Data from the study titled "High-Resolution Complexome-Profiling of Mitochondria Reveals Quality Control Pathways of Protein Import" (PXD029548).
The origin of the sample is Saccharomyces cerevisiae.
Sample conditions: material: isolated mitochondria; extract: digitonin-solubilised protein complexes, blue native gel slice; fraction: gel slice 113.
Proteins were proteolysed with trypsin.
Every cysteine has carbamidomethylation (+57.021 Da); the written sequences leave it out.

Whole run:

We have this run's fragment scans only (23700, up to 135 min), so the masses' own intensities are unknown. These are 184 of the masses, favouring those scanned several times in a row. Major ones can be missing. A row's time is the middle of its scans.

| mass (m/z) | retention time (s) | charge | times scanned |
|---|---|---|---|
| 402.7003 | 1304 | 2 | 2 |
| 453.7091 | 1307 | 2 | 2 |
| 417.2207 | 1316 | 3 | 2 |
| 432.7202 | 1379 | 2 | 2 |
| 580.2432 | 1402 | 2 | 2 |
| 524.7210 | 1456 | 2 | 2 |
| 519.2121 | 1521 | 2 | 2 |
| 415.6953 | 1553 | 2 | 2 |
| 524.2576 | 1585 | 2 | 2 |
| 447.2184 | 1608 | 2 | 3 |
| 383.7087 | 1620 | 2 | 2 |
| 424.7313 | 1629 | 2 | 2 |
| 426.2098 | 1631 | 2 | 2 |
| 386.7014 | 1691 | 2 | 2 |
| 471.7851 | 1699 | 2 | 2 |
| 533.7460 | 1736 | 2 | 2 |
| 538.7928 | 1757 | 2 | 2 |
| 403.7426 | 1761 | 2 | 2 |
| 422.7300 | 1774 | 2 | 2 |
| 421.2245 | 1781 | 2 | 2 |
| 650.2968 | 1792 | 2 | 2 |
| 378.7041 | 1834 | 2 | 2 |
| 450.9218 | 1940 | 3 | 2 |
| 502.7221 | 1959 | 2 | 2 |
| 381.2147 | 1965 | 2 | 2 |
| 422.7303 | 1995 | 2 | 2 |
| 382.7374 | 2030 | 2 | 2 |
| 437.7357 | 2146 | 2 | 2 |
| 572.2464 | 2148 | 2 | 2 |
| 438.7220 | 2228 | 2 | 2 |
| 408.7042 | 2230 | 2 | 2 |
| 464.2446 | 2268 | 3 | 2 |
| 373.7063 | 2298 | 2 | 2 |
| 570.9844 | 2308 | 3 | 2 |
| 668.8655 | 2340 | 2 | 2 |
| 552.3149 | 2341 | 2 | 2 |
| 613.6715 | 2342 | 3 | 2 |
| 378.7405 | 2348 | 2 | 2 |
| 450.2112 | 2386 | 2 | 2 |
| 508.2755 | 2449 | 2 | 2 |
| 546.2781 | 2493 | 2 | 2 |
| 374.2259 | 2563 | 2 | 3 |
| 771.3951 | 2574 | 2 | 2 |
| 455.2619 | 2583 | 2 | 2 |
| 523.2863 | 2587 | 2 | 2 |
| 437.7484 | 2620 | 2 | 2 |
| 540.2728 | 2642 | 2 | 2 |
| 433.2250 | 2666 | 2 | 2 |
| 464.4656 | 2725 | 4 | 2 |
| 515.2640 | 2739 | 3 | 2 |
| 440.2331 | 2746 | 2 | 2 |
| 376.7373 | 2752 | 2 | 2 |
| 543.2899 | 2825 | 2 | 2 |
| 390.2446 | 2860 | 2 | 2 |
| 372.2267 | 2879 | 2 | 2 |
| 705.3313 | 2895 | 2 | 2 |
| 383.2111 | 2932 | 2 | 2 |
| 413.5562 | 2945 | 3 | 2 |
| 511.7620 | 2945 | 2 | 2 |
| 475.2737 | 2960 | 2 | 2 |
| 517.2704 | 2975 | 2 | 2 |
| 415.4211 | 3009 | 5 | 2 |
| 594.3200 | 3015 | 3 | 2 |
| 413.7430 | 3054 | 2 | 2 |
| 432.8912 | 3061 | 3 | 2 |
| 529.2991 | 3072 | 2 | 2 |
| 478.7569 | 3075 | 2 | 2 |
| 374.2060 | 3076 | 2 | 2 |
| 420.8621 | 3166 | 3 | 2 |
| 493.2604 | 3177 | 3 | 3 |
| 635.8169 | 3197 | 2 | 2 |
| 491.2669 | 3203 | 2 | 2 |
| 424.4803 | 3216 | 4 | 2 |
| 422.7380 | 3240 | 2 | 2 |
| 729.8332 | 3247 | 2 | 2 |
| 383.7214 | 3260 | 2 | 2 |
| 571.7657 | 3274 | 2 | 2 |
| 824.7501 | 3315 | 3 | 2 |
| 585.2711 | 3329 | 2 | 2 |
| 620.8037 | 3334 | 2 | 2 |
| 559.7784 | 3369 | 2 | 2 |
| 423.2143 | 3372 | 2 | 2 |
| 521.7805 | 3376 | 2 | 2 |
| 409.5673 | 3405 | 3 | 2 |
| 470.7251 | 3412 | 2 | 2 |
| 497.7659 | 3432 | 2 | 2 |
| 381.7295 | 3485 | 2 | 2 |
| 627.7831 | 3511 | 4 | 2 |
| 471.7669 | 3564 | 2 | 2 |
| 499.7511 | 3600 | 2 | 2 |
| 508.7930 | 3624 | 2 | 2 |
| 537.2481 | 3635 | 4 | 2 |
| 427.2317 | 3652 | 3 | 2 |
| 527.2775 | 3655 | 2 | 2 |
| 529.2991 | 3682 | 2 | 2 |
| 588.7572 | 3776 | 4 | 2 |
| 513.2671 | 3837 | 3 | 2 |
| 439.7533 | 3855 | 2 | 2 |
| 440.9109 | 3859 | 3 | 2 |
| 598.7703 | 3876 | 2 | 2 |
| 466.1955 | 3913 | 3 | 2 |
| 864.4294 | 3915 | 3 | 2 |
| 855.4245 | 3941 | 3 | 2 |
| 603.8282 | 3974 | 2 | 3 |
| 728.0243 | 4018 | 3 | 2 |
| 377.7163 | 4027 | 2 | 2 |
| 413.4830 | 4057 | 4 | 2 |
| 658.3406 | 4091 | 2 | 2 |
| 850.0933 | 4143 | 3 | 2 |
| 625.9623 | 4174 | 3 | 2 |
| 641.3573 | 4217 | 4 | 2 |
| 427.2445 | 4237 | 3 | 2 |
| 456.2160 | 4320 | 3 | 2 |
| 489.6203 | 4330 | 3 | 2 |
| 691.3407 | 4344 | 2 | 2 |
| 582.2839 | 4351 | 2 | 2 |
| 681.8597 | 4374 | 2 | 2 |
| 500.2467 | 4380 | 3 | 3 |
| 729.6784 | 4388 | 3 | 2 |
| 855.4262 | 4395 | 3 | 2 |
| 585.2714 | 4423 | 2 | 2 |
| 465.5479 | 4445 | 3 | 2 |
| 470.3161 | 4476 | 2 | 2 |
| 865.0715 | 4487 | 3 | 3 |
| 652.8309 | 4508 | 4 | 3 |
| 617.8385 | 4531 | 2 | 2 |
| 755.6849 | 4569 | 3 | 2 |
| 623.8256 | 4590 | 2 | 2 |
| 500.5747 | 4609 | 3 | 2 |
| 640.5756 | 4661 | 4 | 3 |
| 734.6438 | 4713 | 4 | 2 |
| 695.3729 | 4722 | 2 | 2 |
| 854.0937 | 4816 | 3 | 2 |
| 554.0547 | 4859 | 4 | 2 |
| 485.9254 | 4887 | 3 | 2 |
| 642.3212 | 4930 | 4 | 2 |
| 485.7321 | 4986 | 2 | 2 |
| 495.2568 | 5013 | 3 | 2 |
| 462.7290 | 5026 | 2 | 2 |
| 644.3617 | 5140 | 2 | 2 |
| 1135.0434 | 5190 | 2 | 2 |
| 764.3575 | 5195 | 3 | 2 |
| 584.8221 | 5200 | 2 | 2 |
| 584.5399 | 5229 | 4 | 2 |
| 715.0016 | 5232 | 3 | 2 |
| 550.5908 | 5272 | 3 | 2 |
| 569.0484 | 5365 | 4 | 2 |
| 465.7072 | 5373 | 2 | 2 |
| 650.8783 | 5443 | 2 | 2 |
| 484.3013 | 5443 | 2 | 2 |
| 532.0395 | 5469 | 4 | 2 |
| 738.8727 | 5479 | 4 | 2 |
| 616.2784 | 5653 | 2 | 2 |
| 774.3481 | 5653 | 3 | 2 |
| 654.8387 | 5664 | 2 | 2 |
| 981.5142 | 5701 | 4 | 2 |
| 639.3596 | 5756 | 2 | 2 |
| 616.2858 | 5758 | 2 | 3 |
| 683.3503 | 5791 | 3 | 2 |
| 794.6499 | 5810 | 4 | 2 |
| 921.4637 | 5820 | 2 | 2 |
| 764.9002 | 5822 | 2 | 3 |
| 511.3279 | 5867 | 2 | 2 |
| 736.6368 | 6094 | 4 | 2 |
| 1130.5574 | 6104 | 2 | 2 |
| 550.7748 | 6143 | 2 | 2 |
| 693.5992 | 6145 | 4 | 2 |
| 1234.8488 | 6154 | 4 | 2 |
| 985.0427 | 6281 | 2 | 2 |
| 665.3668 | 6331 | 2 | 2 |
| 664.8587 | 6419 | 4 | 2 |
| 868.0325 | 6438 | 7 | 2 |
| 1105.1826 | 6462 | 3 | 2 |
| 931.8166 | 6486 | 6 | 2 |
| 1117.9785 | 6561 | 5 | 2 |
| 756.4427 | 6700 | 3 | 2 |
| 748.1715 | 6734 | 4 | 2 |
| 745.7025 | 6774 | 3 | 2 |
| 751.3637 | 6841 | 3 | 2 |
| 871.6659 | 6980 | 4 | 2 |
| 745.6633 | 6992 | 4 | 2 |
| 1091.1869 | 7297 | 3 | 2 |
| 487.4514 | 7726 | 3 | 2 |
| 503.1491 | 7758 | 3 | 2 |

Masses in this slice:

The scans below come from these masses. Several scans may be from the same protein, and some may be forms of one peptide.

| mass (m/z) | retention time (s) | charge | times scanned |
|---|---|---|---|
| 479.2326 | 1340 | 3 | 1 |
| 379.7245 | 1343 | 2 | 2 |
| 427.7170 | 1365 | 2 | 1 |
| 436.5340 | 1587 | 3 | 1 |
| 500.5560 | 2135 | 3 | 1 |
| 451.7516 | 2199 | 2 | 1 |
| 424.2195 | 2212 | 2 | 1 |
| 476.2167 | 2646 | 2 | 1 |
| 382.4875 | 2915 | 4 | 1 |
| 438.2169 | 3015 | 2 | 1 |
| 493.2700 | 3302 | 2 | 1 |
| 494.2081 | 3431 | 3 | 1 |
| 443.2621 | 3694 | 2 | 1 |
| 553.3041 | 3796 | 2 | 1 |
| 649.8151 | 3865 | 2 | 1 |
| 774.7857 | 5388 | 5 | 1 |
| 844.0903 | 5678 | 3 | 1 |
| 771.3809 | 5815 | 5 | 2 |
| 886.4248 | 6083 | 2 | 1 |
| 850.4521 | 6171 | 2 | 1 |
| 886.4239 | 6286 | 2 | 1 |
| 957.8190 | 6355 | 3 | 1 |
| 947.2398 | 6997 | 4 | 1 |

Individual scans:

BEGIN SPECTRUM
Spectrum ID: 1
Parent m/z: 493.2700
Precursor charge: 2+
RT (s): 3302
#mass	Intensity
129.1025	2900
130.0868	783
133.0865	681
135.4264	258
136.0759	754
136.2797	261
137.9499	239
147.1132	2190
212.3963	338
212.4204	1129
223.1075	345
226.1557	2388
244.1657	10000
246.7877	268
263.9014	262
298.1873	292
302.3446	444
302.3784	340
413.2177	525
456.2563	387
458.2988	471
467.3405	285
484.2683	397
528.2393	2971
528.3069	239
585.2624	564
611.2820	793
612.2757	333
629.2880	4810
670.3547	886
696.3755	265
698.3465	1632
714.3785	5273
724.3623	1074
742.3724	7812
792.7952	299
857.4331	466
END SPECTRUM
Peptide: [+27.9949]-LRDDTLPK
P(correct): 85%
Ion assignments: 147.1132 = y1 | 244.1657 = y2 | 458.2988 = y4 | 298.1873 = b2 | 413.2177 = b3 | 528.2393 = b4 | 629.2880 = b5 | 742.3724 = b6 | 129.1025 = y1-18 | 130.0868 = y1-17 | 226.1557 = y2-18 | 611.2820 = b5-18 | 724.3623 = b6-18 | 714.3785 = a6 | 484.2683 = precursor-18(2+)

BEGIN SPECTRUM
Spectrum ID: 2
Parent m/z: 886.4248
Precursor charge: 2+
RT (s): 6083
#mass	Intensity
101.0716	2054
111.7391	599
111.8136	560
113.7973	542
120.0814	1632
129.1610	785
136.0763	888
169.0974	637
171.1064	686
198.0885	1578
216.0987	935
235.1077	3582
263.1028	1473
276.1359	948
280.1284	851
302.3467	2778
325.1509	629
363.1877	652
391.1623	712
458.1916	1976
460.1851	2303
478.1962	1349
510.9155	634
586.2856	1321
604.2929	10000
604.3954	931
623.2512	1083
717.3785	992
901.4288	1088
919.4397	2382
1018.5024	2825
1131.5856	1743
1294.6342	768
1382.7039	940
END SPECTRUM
Peptide: DFQSYIVS[+27.9949]SLPGSTDK
P(correct): 45%
Next best: DFQSYIVSS[+27.9949]LPGSTDK 45%
Ion assignments (best match): 363.1877 = y3 | 604.2929 = y6 | 717.3785 = y7 | 919.4397 = y9 | 1018.5024 = y10 | 1131.5856 = y11 | 1294.6342 = y12 | 263.1028 = b2 | 391.1623 = b3 | 478.1962 = b4 | 586.2856 = y6-18 | 901.4288 = y9-18 | 460.1851 = b4-18 | 623.2512 = b5-18 | 235.1077 = a2 | 198.0885 = int. QS-18 | 216.0987 = int. QS | 276.1359 = int. FQ | 458.1916 = int. PGSTD | 101.0716 = imm(Q) | 120.0814 = imm(F) | 136.0763 = imm(Y)

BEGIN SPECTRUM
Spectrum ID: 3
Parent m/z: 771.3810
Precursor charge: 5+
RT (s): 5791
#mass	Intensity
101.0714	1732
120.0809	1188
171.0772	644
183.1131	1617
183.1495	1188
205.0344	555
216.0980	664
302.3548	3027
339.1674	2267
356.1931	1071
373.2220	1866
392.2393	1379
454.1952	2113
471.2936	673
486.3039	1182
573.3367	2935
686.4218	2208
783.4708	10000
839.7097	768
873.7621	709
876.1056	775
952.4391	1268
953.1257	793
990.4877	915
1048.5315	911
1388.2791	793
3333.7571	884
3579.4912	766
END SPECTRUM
Peptide: [-17.0265]-QVQDFEENDHPNRVLEHLHSTAFQNTPLSLPTR
P(correct): 90%
Ion assignments: 373.2220 = y3 | 486.3039 = y4 | 573.3367 = y5 | 686.4218 = y6 | 783.4708 = y7 | 392.2393 = y7(2+) | 339.1674 = b3 | 454.1952 = b4 | 952.4391 = b24(3+) | 356.1931 = y3-17 | 183.1131 = a2 | 216.0980 = int. NT | 101.0714 = imm(Q) | 120.0809 = imm(F)

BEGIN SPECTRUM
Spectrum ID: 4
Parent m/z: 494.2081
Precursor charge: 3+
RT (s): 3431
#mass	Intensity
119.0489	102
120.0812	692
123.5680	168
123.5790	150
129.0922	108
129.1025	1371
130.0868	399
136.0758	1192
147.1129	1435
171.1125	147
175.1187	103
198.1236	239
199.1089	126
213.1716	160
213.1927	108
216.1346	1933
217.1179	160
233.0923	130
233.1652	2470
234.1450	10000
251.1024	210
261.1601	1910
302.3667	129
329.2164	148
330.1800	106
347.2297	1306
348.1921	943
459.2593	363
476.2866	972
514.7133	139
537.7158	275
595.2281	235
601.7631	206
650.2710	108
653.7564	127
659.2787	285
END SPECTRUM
Peptide: no peptide assigned

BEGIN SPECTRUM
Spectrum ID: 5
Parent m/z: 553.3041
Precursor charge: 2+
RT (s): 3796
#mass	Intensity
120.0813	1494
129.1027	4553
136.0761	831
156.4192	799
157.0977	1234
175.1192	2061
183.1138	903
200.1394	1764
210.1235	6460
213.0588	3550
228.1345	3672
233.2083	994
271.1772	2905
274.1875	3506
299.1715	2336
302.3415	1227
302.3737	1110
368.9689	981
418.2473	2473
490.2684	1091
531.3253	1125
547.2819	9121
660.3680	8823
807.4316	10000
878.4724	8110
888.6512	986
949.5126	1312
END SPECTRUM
Peptide: [+27.9949]-KAAFLGSEVR
P(correct): 90%
Ion assignments: 175.1192 = y1 | 274.1875 = y2 | 547.2819 = y5 | 660.3680 = y6 | 807.4316 = y7 | 878.4724 = y8 | 949.5126 = y9 | 157.0977 = b1 | 228.1345 = b2 | 299.1715 = b3 | 210.1235 = b2-18 | 129.1027 = a1 | 200.1394 = a2 | 271.1772 = a3 | 120.0813 = imm(F)

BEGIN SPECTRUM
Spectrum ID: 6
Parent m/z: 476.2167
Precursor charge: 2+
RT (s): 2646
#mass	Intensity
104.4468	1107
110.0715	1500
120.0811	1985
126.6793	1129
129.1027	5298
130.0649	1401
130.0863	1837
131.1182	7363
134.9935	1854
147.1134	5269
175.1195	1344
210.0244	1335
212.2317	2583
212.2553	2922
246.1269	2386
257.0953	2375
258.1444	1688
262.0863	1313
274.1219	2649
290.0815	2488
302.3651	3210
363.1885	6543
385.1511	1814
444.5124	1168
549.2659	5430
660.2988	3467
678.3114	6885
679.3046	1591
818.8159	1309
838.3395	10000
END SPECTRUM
Peptide: LCEWSEK
P(correct): 99%
Ion assignments: 147.1134 = y1 | 363.1885 = y3 | 549.2659 = y4 | 678.3114 = y5 | 838.3395 = y6 | 274.1219 = b2 | 129.1027 = y1-18 | 130.0863 = y1-17 | 258.1444 = y2-18 | 660.2988 = y5-18 | 385.1511 = b3-18 | 246.1269 = a2 | 262.0863 = int. CE-28 | 290.0815 = int. CE

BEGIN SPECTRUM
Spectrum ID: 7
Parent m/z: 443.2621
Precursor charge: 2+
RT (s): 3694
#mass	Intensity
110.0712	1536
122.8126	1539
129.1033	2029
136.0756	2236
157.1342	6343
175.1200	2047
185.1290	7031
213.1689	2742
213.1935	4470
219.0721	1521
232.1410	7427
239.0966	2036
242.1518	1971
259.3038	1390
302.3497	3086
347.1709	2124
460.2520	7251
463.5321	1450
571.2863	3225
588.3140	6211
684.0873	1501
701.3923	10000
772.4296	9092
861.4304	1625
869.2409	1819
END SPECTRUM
Peptide: IALQLDGR
P(correct): 99%
Ion assignments: 175.1200 = y1 | 232.1410 = y2 | 347.1709 = y3 | 460.2520 = y4 | 588.3140 = y5 | 701.3923 = y6 | 772.4296 = y7 | 185.1290 = b2 | 571.2863 = y5-17 | 157.1342 = a2 | 242.1518 = int. LQ

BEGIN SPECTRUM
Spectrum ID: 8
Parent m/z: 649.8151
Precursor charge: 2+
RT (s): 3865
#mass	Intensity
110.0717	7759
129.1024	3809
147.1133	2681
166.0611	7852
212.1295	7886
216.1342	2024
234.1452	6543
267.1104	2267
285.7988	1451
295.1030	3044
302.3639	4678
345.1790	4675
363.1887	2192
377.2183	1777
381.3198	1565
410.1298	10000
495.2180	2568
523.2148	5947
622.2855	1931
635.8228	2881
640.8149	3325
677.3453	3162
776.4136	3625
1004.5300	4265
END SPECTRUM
Peptide: [+27.9949]-HEDLVNSIESK
P(correct): 90%
Ion assignments: 147.1133 = y1 | 234.1452 = y2 | 363.1887 = y3 | 677.3453 = y6 | 776.4136 = y7 | 1004.5300 = y9 | 166.0611 = b1 | 295.1030 = b2 | 410.1298 = b3 | 523.2148 = b4 | 622.2855 = b5 | 129.1024 = y1-18 | 216.1342 = y2-18 | 345.1790 = y3-18 | 267.1104 = a2 | 495.2180 = a4 | 640.8149 = precursor-18(2+) | 110.0717 = imm(H)

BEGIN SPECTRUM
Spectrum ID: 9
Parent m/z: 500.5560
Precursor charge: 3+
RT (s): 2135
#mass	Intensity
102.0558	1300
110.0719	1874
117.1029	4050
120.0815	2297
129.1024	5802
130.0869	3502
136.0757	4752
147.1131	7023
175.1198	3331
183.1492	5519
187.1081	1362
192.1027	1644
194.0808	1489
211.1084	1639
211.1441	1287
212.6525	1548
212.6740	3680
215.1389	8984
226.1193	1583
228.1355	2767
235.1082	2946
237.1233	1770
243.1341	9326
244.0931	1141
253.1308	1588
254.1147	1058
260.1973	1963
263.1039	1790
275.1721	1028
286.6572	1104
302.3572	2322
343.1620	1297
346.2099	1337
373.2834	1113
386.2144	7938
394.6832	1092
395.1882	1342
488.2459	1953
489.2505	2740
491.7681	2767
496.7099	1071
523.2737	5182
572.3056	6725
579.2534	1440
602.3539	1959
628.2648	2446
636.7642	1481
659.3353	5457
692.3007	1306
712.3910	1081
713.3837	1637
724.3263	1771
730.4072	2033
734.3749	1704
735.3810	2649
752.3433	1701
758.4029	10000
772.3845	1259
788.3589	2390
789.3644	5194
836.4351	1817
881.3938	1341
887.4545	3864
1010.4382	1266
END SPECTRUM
Peptide: VQDFEENDHPNR
P(correct): 99%
Ion assignments: 175.1198 = y1 | 386.2144 = y3 | 523.2737 = y4 | 752.3433 = y6 | 881.3938 = y7 | 1010.4382 = y8 | 579.2534 = y9(2+) | 636.7642 = y10(2+) | 228.1355 = b2 | 343.1620 = b3 | 496.7099 = y8-18(2+) | 628.2648 = y10-17(2+) | 211.1084 = b2-17 | 102.0558 = imm(E) | 110.0719 = imm(H) | 120.0815 = imm(F)

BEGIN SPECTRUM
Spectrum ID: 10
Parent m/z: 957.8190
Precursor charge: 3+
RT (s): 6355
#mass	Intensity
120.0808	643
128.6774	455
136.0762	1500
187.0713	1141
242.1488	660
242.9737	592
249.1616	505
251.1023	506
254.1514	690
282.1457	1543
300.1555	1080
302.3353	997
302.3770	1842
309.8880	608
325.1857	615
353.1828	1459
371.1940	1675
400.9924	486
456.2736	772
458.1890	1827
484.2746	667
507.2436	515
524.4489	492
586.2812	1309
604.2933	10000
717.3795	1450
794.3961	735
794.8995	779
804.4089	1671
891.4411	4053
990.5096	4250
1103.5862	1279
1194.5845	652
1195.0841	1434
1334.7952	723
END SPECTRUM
Peptide: EGLALSSNISRDFQSYIVSSLPGSTDK
P(correct): 90%
Ion assignments: 507.2436 = y5 | 604.2933 = y6 | 717.3795 = y7 | 804.4089 = y8 | 891.4411 = y9 | 990.5096 = y10 | 1103.5862 = y11 | 1194.5845 = y22(2+) | 187.0713 = b2 | 300.1555 = b3 | 371.1940 = b4 | 484.2746 = b5 | 586.2812 = y6-18 | 282.1457 = b3-18 | 353.1828 = b4-18 | 794.3961 = b15-18(2+) | 242.1488 = int. GLA | 251.1023 = int. SY | 458.1890 = int. PGSTD | 120.0808 = imm(F) | 136.0762 = imm(Y) | 794.8995 = b15-18(2+) 13C | 1195.0841 = y22(2+) 13C

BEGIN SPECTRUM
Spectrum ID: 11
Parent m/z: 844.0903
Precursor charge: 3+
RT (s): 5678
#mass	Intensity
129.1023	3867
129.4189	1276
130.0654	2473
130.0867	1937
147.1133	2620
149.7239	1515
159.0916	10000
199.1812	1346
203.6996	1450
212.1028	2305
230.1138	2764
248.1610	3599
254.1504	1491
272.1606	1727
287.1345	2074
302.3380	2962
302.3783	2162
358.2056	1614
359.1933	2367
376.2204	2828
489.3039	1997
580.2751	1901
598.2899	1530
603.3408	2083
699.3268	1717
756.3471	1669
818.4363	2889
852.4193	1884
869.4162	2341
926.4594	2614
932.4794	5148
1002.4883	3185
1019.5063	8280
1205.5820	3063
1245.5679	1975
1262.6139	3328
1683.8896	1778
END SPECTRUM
Peptide: no reliable match

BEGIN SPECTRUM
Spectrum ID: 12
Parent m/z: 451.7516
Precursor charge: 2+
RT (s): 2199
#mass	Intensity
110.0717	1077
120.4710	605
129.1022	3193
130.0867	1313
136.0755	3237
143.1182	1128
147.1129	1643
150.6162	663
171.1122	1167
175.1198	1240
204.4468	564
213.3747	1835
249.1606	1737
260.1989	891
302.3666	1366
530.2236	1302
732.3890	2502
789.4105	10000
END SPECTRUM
Peptide: IGGNSDVIK
P(correct): 98%
Ion assignments: 147.1129 = y1 | 260.1989 = y2 | 732.3890 = y7 | 789.4105 = y8 | 171.1122 = b2 | 129.1022 = y1-18 | 130.0867 = y1-17 | 143.1182 = a2

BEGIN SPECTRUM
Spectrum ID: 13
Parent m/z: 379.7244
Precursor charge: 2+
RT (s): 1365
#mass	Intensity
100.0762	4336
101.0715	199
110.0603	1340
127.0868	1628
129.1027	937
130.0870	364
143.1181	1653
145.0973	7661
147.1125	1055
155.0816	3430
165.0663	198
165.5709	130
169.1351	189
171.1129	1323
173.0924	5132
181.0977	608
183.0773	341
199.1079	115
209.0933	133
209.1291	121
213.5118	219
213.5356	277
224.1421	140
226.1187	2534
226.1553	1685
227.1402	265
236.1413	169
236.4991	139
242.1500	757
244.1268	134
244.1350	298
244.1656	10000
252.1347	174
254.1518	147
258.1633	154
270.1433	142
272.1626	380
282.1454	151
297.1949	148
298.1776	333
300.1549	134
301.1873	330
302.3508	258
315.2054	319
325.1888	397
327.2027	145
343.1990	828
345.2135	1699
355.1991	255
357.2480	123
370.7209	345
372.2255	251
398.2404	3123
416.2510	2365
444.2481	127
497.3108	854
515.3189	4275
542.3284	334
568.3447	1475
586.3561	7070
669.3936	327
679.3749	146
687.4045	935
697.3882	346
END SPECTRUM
Peptide: ATAVATPK
P(correct): 99%
Ion assignments: 147.1125 = y1 | 244.1656 = y2 | 345.2135 = y3 | 416.2510 = y4 | 515.3189 = y5 | 258.1633 = y5(2+) | 586.3561 = y6 | 687.4045 = y7 | 173.0924 = b2 | 244.1268 = b3 | 343.1990 = b4 | 129.1027 = y1-18 | 130.0870 = y1-17 | 226.1553 = y2-18 | 227.1402 = y2-17 | 327.2027 = y3-18 | 398.2404 = y4-18 | 497.3108 = y5-18 | 568.3447 = y6-18 | 669.3936 = y7-18 | 155.0816 = b2-18 | 226.1187 = b3-18 | 325.1888 = b4-18 | 145.0973 = a2 | 315.2054 = a4 | 370.7209 = precursor-18(2+) | 143.1181 = int. AV-28 | 171.1129 = int. AV | 181.0977 = int. TP-18 | 199.1079 = int. TP | 242.1500 = int. AVA | 252.1347 = int. ATP-18 | 254.1518 = int. TAV-18 | 270.1433 = int. ATP | 272.1626 = int. TAV

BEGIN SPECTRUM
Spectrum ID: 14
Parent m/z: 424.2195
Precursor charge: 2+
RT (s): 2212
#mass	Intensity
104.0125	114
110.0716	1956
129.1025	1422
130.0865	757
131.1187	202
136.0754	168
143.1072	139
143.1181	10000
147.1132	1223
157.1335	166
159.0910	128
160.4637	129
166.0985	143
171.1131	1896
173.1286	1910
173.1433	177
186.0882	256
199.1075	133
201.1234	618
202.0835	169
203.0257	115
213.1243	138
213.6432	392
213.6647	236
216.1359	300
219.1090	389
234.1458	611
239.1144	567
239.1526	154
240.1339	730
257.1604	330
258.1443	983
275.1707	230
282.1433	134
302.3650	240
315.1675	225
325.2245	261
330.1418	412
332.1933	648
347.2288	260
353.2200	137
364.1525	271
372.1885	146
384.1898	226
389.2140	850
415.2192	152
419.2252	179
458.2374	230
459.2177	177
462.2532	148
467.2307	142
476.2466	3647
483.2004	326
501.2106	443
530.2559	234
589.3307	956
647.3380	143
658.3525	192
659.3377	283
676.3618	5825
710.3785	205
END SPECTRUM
Peptide: HTFDISK
P(correct): 99%
Ion assignments: 147.1132 = y1 | 234.1458 = y2 | 347.2288 = y3 | 462.2532 = y4 | 710.3785 = y6 | 239.1144 = b2 | 501.2106 = b4 | 129.1025 = y1-18 | 130.0865 = y1-17 | 216.1359 = y2-18 | 483.2004 = b4-18 | 415.2192 = precursor-18(2+) | 110.0716 = imm(H)

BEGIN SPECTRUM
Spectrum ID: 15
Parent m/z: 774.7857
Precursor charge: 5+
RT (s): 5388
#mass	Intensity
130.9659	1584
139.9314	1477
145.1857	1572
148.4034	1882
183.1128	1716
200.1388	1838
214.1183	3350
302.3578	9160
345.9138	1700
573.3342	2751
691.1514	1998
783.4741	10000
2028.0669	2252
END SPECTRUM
Peptide: QVQDFEENDHPNRVLEHLHSTAFQNTPLSLPTR
P(correct): 60%
Ion assignments: 573.3342 = y5 | 783.4741 = y7 | 200.1388 = a2

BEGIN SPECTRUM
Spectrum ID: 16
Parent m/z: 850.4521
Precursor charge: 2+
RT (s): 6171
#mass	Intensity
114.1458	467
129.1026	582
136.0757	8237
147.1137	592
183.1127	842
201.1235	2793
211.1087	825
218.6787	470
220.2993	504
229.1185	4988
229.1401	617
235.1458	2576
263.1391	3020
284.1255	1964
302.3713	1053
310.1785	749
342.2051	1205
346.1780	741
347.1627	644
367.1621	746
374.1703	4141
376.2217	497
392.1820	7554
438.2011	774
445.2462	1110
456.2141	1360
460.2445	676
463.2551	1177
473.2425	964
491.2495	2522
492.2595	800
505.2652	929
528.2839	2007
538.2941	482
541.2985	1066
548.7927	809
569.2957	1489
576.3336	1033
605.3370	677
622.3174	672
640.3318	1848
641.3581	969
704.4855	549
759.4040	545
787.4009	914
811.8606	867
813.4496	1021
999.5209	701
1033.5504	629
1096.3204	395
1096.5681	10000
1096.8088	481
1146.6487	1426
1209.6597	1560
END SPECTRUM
Peptide: EVYVLPGETALAFYK
P(correct): 99%
Ion assignments: 147.1137 = y1 | 310.1785 = y2 | 528.2839 = y4 | 641.3581 = y5 | 813.4496 = y7 | 999.5209 = y9 | 1096.5681 = y10 | 548.7927 = y10(2+) | 1209.6597 = y11 | 605.3370 = y11(2+) | 229.1185 = b2 | 392.1820 = b3 | 491.2495 = b4 | 129.1026 = y1-18 | 211.1087 = b2-18 | 374.1703 = b3-18 | 473.2425 = b4-18 | 201.1235 = a2 | 463.2551 = a4 | 235.1458 = int. VY-28 | 263.1391 = int. VY | 284.1255 = int. PGE | 376.2217 = int. YVL | 456.2141 = int. PGETA | 569.2957 = int. PGETAL | 136.0757 = imm(Y)

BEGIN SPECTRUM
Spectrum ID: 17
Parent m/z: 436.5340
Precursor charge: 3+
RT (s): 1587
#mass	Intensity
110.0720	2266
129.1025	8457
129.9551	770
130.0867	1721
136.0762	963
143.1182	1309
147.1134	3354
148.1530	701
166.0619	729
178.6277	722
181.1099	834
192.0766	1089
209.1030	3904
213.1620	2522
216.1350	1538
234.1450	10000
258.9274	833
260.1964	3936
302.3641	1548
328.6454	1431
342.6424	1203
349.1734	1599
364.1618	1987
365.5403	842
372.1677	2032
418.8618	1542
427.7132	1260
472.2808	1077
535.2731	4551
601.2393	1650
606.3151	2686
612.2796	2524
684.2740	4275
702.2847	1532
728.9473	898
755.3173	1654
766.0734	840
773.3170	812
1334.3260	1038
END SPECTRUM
Peptide: AHYGDGTAVSDSK
P(correct): 99%
Ion assignments: 147.1134 = y1 | 234.1450 = y2 | 349.1734 = y3 | 535.2731 = y5 | 606.3151 = y6 | 209.1030 = b2 | 372.1677 = b3 | 601.2393 = b6 | 702.2847 = b7 | 773.3170 = b8 | 129.1025 = y1-18 | 130.0867 = y1-17 | 216.1350 = y2-18 | 684.2740 = b7-18 | 342.6424 = b7-18(2+) | 755.3173 = b8-18 | 181.1099 = a2 | 110.0720 = imm(H) | 136.0762 = imm(Y)

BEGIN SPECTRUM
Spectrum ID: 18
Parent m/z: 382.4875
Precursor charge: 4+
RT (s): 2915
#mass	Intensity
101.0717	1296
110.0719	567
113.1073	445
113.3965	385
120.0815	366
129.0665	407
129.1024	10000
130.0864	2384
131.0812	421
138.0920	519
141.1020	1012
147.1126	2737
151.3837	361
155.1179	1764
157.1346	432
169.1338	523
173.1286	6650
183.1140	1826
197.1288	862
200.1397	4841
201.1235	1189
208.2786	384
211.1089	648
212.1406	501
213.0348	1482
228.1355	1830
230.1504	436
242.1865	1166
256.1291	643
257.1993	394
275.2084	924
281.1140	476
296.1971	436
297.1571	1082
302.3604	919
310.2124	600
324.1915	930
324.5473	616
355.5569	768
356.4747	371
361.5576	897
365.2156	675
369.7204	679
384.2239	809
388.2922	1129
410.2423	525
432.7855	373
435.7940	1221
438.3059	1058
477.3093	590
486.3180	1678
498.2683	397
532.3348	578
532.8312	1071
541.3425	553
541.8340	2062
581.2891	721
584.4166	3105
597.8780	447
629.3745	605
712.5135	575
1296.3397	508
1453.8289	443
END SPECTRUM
Peptide: NLSLQTGTKPVLKK
P(correct): 99%
Ion assignments: 147.1126 = y1 | 275.2084 = y2 | 388.2922 = y3 | 584.4166 = y5 | 712.5135 = y6 | 435.7940 = y8(2+) | 486.3180 = y9(2+) | 324.5473 = y9(3+) | 228.1355 = b2 | 129.1024 = y1-18 | 130.0864 = y1-17 | 257.1993 = y2-18 | 477.3093 = y9-18(2+) | 541.3425 = y10-18(2+) | 541.8340 = y10-17(2+) | 597.8780 = y11-18(2+) | 211.1089 = b2-17 | 297.1571 = b3-18 | 410.2423 = b4-18 | 200.1397 = a2 | 310.2124 = int. PVL | 384.2239 = int. GTKP | 438.3059 = int. KPVL | 101.0717 = imm(Q)

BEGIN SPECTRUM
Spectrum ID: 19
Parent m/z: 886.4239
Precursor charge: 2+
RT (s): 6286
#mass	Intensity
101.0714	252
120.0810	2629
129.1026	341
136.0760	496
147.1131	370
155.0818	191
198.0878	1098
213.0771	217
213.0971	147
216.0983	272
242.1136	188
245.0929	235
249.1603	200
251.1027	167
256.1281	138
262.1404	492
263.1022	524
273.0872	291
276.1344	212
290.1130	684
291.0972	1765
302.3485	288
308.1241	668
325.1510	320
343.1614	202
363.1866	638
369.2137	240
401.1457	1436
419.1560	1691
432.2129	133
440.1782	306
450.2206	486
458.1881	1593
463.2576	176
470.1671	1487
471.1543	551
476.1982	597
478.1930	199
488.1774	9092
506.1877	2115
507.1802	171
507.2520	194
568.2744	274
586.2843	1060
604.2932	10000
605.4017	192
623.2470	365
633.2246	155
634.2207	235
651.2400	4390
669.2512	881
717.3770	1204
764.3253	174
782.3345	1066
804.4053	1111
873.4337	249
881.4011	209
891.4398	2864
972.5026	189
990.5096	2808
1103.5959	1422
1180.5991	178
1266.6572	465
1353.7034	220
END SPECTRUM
Relative to scan 10, this peptide measures about 1099.60 Da lighter. Recurring here: scan 10's y6, y7, y8, y9, y10 and y11.
Peptide: [+27.9949]-DFQSYIVSSLPGSTDK
P(correct): 85%
Ion assignments: 147.1131 = y1 | 262.1404 = y2 | 363.1866 = y3 | 450.2206 = y4 | 604.2932 = y6 | 717.3770 = y7 | 804.4053 = y8 | 891.4398 = y9 | 990.5096 = y10 | 1103.5959 = y11 | 1266.6572 = y12 | 291.0972 = b2 | 419.1560 = b3 | 506.1877 = b4 | 669.2512 = b5 | 782.3345 = b6 | 881.4011 = b7 | 129.1026 = y1-18 | 432.2129 = y4-18 | 586.2843 = y6-18 | 873.4337 = y9-18 | 972.5026 = y10-18 | 273.0872 = b2-18 | 401.1457 = b3-18 | 488.1774 = b4-18 | 651.2400 = b5-18 | 764.3253 = b6-18 | 263.1022 = a2 | 478.1930 = a4 | 155.0818 = int. PG | 198.0878 = int. QS-18 | 216.0983 = int. QS | 242.1136 = int. PGS | 251.1027 = int. SY | 276.1344 = int. FQ | 343.1614 = int. PGST | 458.1881 = int. PGSTD | 463.2576 = int. SYIV | 101.0714 = imm(Q) | 120.0810 = imm(F) | 136.0760 = imm(Y)

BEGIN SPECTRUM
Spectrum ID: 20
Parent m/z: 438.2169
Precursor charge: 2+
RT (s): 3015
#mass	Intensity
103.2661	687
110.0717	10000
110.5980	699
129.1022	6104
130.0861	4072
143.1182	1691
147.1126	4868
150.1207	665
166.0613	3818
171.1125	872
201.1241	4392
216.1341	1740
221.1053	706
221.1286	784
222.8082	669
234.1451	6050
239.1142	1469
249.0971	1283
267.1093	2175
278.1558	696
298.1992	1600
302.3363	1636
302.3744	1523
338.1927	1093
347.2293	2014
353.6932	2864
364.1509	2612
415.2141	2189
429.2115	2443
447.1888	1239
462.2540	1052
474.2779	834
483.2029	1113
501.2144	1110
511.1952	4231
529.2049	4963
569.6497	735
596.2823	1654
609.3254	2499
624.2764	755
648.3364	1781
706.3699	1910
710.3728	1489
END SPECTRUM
Compared with scan 14, the neutral mass is about 27.99 Da heavier. Shared peaks include that scan's y1, y2, y3, y4 and y6. Moved by the same mass: that scan's b2 to 267.1093, b4 to 529.2049.
Peptide: [+27.9949]-HTFDISK
P(correct): 90%
Ion assignments: 147.1126 = y1 | 234.1451 = y2 | 347.2293 = y3 | 462.2540 = y4 | 609.3254 = y5 | 710.3728 = y6 | 166.0613 = b1 | 267.1093 = b2 | 529.2049 = b4 | 129.1022 = y1-18 | 130.0861 = y1-17 | 216.1341 = y2-18 | 249.0971 = b2-18 | 511.1952 = b4-18 | 624.2764 = b5-18 | 239.1142 = a2 | 429.2115 = precursor-18(2+) | 201.1241 = int. IS | 364.1509 = int. TFD | 110.0717 = imm(H)

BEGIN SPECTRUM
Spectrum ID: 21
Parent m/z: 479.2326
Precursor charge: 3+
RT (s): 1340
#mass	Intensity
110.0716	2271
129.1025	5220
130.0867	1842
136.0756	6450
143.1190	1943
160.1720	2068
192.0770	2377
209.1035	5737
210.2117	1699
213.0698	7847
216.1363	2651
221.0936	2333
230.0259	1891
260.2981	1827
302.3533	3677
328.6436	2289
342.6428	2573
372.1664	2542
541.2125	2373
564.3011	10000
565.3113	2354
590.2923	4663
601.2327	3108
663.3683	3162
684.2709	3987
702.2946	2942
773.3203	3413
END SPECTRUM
Compared with scan 17, this peptide measures about 128.10 Da heavier. Recurring here: scan 17's b2, b3, b6, b7 and b8. Shifted by that mass: that scan's y5 to 663.3683 (y6 here).
Peptide: AHYGDGTAVSDSKK
P(correct): 90%
Ion assignments: 564.3011 = y5 | 663.3683 = y6 | 209.1035 = b2 | 372.1664 = b3 | 601.2327 = b6 | 702.2946 = b7 | 773.3203 = b8 | 129.1025 = y1-18 | 130.0867 = y1-17 | 684.2709 = b7-18 | 342.6428 = b7-18(2+) | 216.1363 = int. SK | 221.0936 = int. YG | 110.0716 = imm(H) | 136.0756 = imm(Y)

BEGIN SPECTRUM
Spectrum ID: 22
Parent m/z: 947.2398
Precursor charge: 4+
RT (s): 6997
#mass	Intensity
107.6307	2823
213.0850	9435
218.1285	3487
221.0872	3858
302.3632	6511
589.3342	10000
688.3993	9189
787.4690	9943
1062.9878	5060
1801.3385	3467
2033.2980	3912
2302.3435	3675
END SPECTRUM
Peptide: GTLESLENLVVADLESFANNHFLNSNAVVVGTGNIK
P(correct): 60%
Ion assignments: 589.3342 = y6 | 688.3993 = y7 | 787.4690 = y8

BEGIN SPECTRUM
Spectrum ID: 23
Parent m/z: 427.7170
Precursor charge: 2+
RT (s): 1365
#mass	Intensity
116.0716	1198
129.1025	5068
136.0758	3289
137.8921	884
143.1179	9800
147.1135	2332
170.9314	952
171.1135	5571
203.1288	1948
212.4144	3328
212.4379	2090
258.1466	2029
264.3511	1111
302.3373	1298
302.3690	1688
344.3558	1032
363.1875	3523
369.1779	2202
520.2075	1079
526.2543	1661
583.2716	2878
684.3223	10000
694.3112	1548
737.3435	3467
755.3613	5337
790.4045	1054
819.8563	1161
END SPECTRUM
Peptide: VATGYSEK
P(correct): 99%
Ion assignments: 147.1135 = y1 | 363.1875 = y3 | 526.2543 = y4 | 583.2716 = y5 | 684.3223 = y6 | 755.3613 = y7 | 171.1135 = b2 | 129.1025 = y1-18 | 258.1466 = y2-18 | 737.3435 = y7-18 | 369.1779 = y7-18(2+) | 143.1179 = a2 | 136.0758 = imm(Y)

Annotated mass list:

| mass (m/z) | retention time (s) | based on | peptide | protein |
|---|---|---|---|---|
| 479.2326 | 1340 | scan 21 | AHYGDGTAVSDSKK | COX11 |
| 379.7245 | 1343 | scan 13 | ATAVATPK | COR1 |
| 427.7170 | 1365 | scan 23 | VATGYSEK | PMT3 |
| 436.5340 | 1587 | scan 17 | AHYGDGTAVSDSK | COX11 |
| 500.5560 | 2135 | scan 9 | VQDFEENDHPNR | COR1 |
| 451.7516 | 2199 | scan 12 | IGGNSDVIK | ATP12 |
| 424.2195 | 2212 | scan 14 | HTFDISK | COX11 |
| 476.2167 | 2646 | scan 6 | LCEWSEK | PMT3 |
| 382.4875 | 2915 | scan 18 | NLSLQTGTKPVLKK | COR1 |
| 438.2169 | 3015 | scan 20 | [+27.9949]-HTFDISK | COX11 |
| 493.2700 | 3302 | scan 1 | [+27.9949]-LRDDTLPK | COR1 |
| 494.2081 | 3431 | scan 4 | unlabelled | - |
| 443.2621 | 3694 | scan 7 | IALQLDGR | ATP12 |
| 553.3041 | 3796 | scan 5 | [+27.9949]-KAAFLGSEVR | COR1 |
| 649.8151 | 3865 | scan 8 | [+27.9949]-HEDLVNSIESK | COR1 |
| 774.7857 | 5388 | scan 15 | QVQDFEENDHPNRVLEHLHSTAFQNTPLSLPTR (uncertain) | COR1, if the peptide is right |
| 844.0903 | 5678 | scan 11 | unlabelled | - |
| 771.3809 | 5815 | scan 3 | [-17.0265]-QVQDFEENDHPNRVLEHLHSTAFQNTPLSLPTR | COR1 |
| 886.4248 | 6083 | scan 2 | DFQSYIVS[+27.9949]SLPGSTDK (site uncertain) | COR1 |
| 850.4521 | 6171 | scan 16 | EVYVLPGETALAFYK | COX11 |
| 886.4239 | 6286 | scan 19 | [+27.9949]-DFQSYIVSSLPGSTDK | COR1 |
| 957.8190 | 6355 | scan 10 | EGLALSSNISRDFQSYIVSSLPGSTDK | COR1 |
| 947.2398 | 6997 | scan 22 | GTLESLENLVVADLESFANNHFLNSNAVVVGTGNIK (uncertain) | COR1, if the peptide is right |

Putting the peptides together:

- Scans 1, 2, 3, 5, 8, 9, 10, 13, 18 and 19: 9 peptides of Cytochrome b-c1 complex subunit 1, mitochondrial (COR1, P07256). These scans cover residues 19-26, 89-115, 147-179 and 216-258 of its 457 residues. Scans 15 and 22 may belong here too.
- Scans 6 and 23: 2 peptides of Dolichyl-phosphate-mannose--protein mannosyltransferase 3 (PMT3, P47190). These scans cover residues 5-12 and 585-591 of its 753 residues.
- Scans 7 and 12: 2 peptides of Protein ATP12, mitochondrial (ATP12, P22135). These scans cover residues 69-76 and 144-152 of its 325 residues.
- Scans 14, 16, 17, 20 and 21: 4 peptides of Cytochrome c oxidase assembly protein COX11, mitochondrial (COX11, P19516). These scans cover residues 54-60, 163-177 and 255-268 of its 300 residues.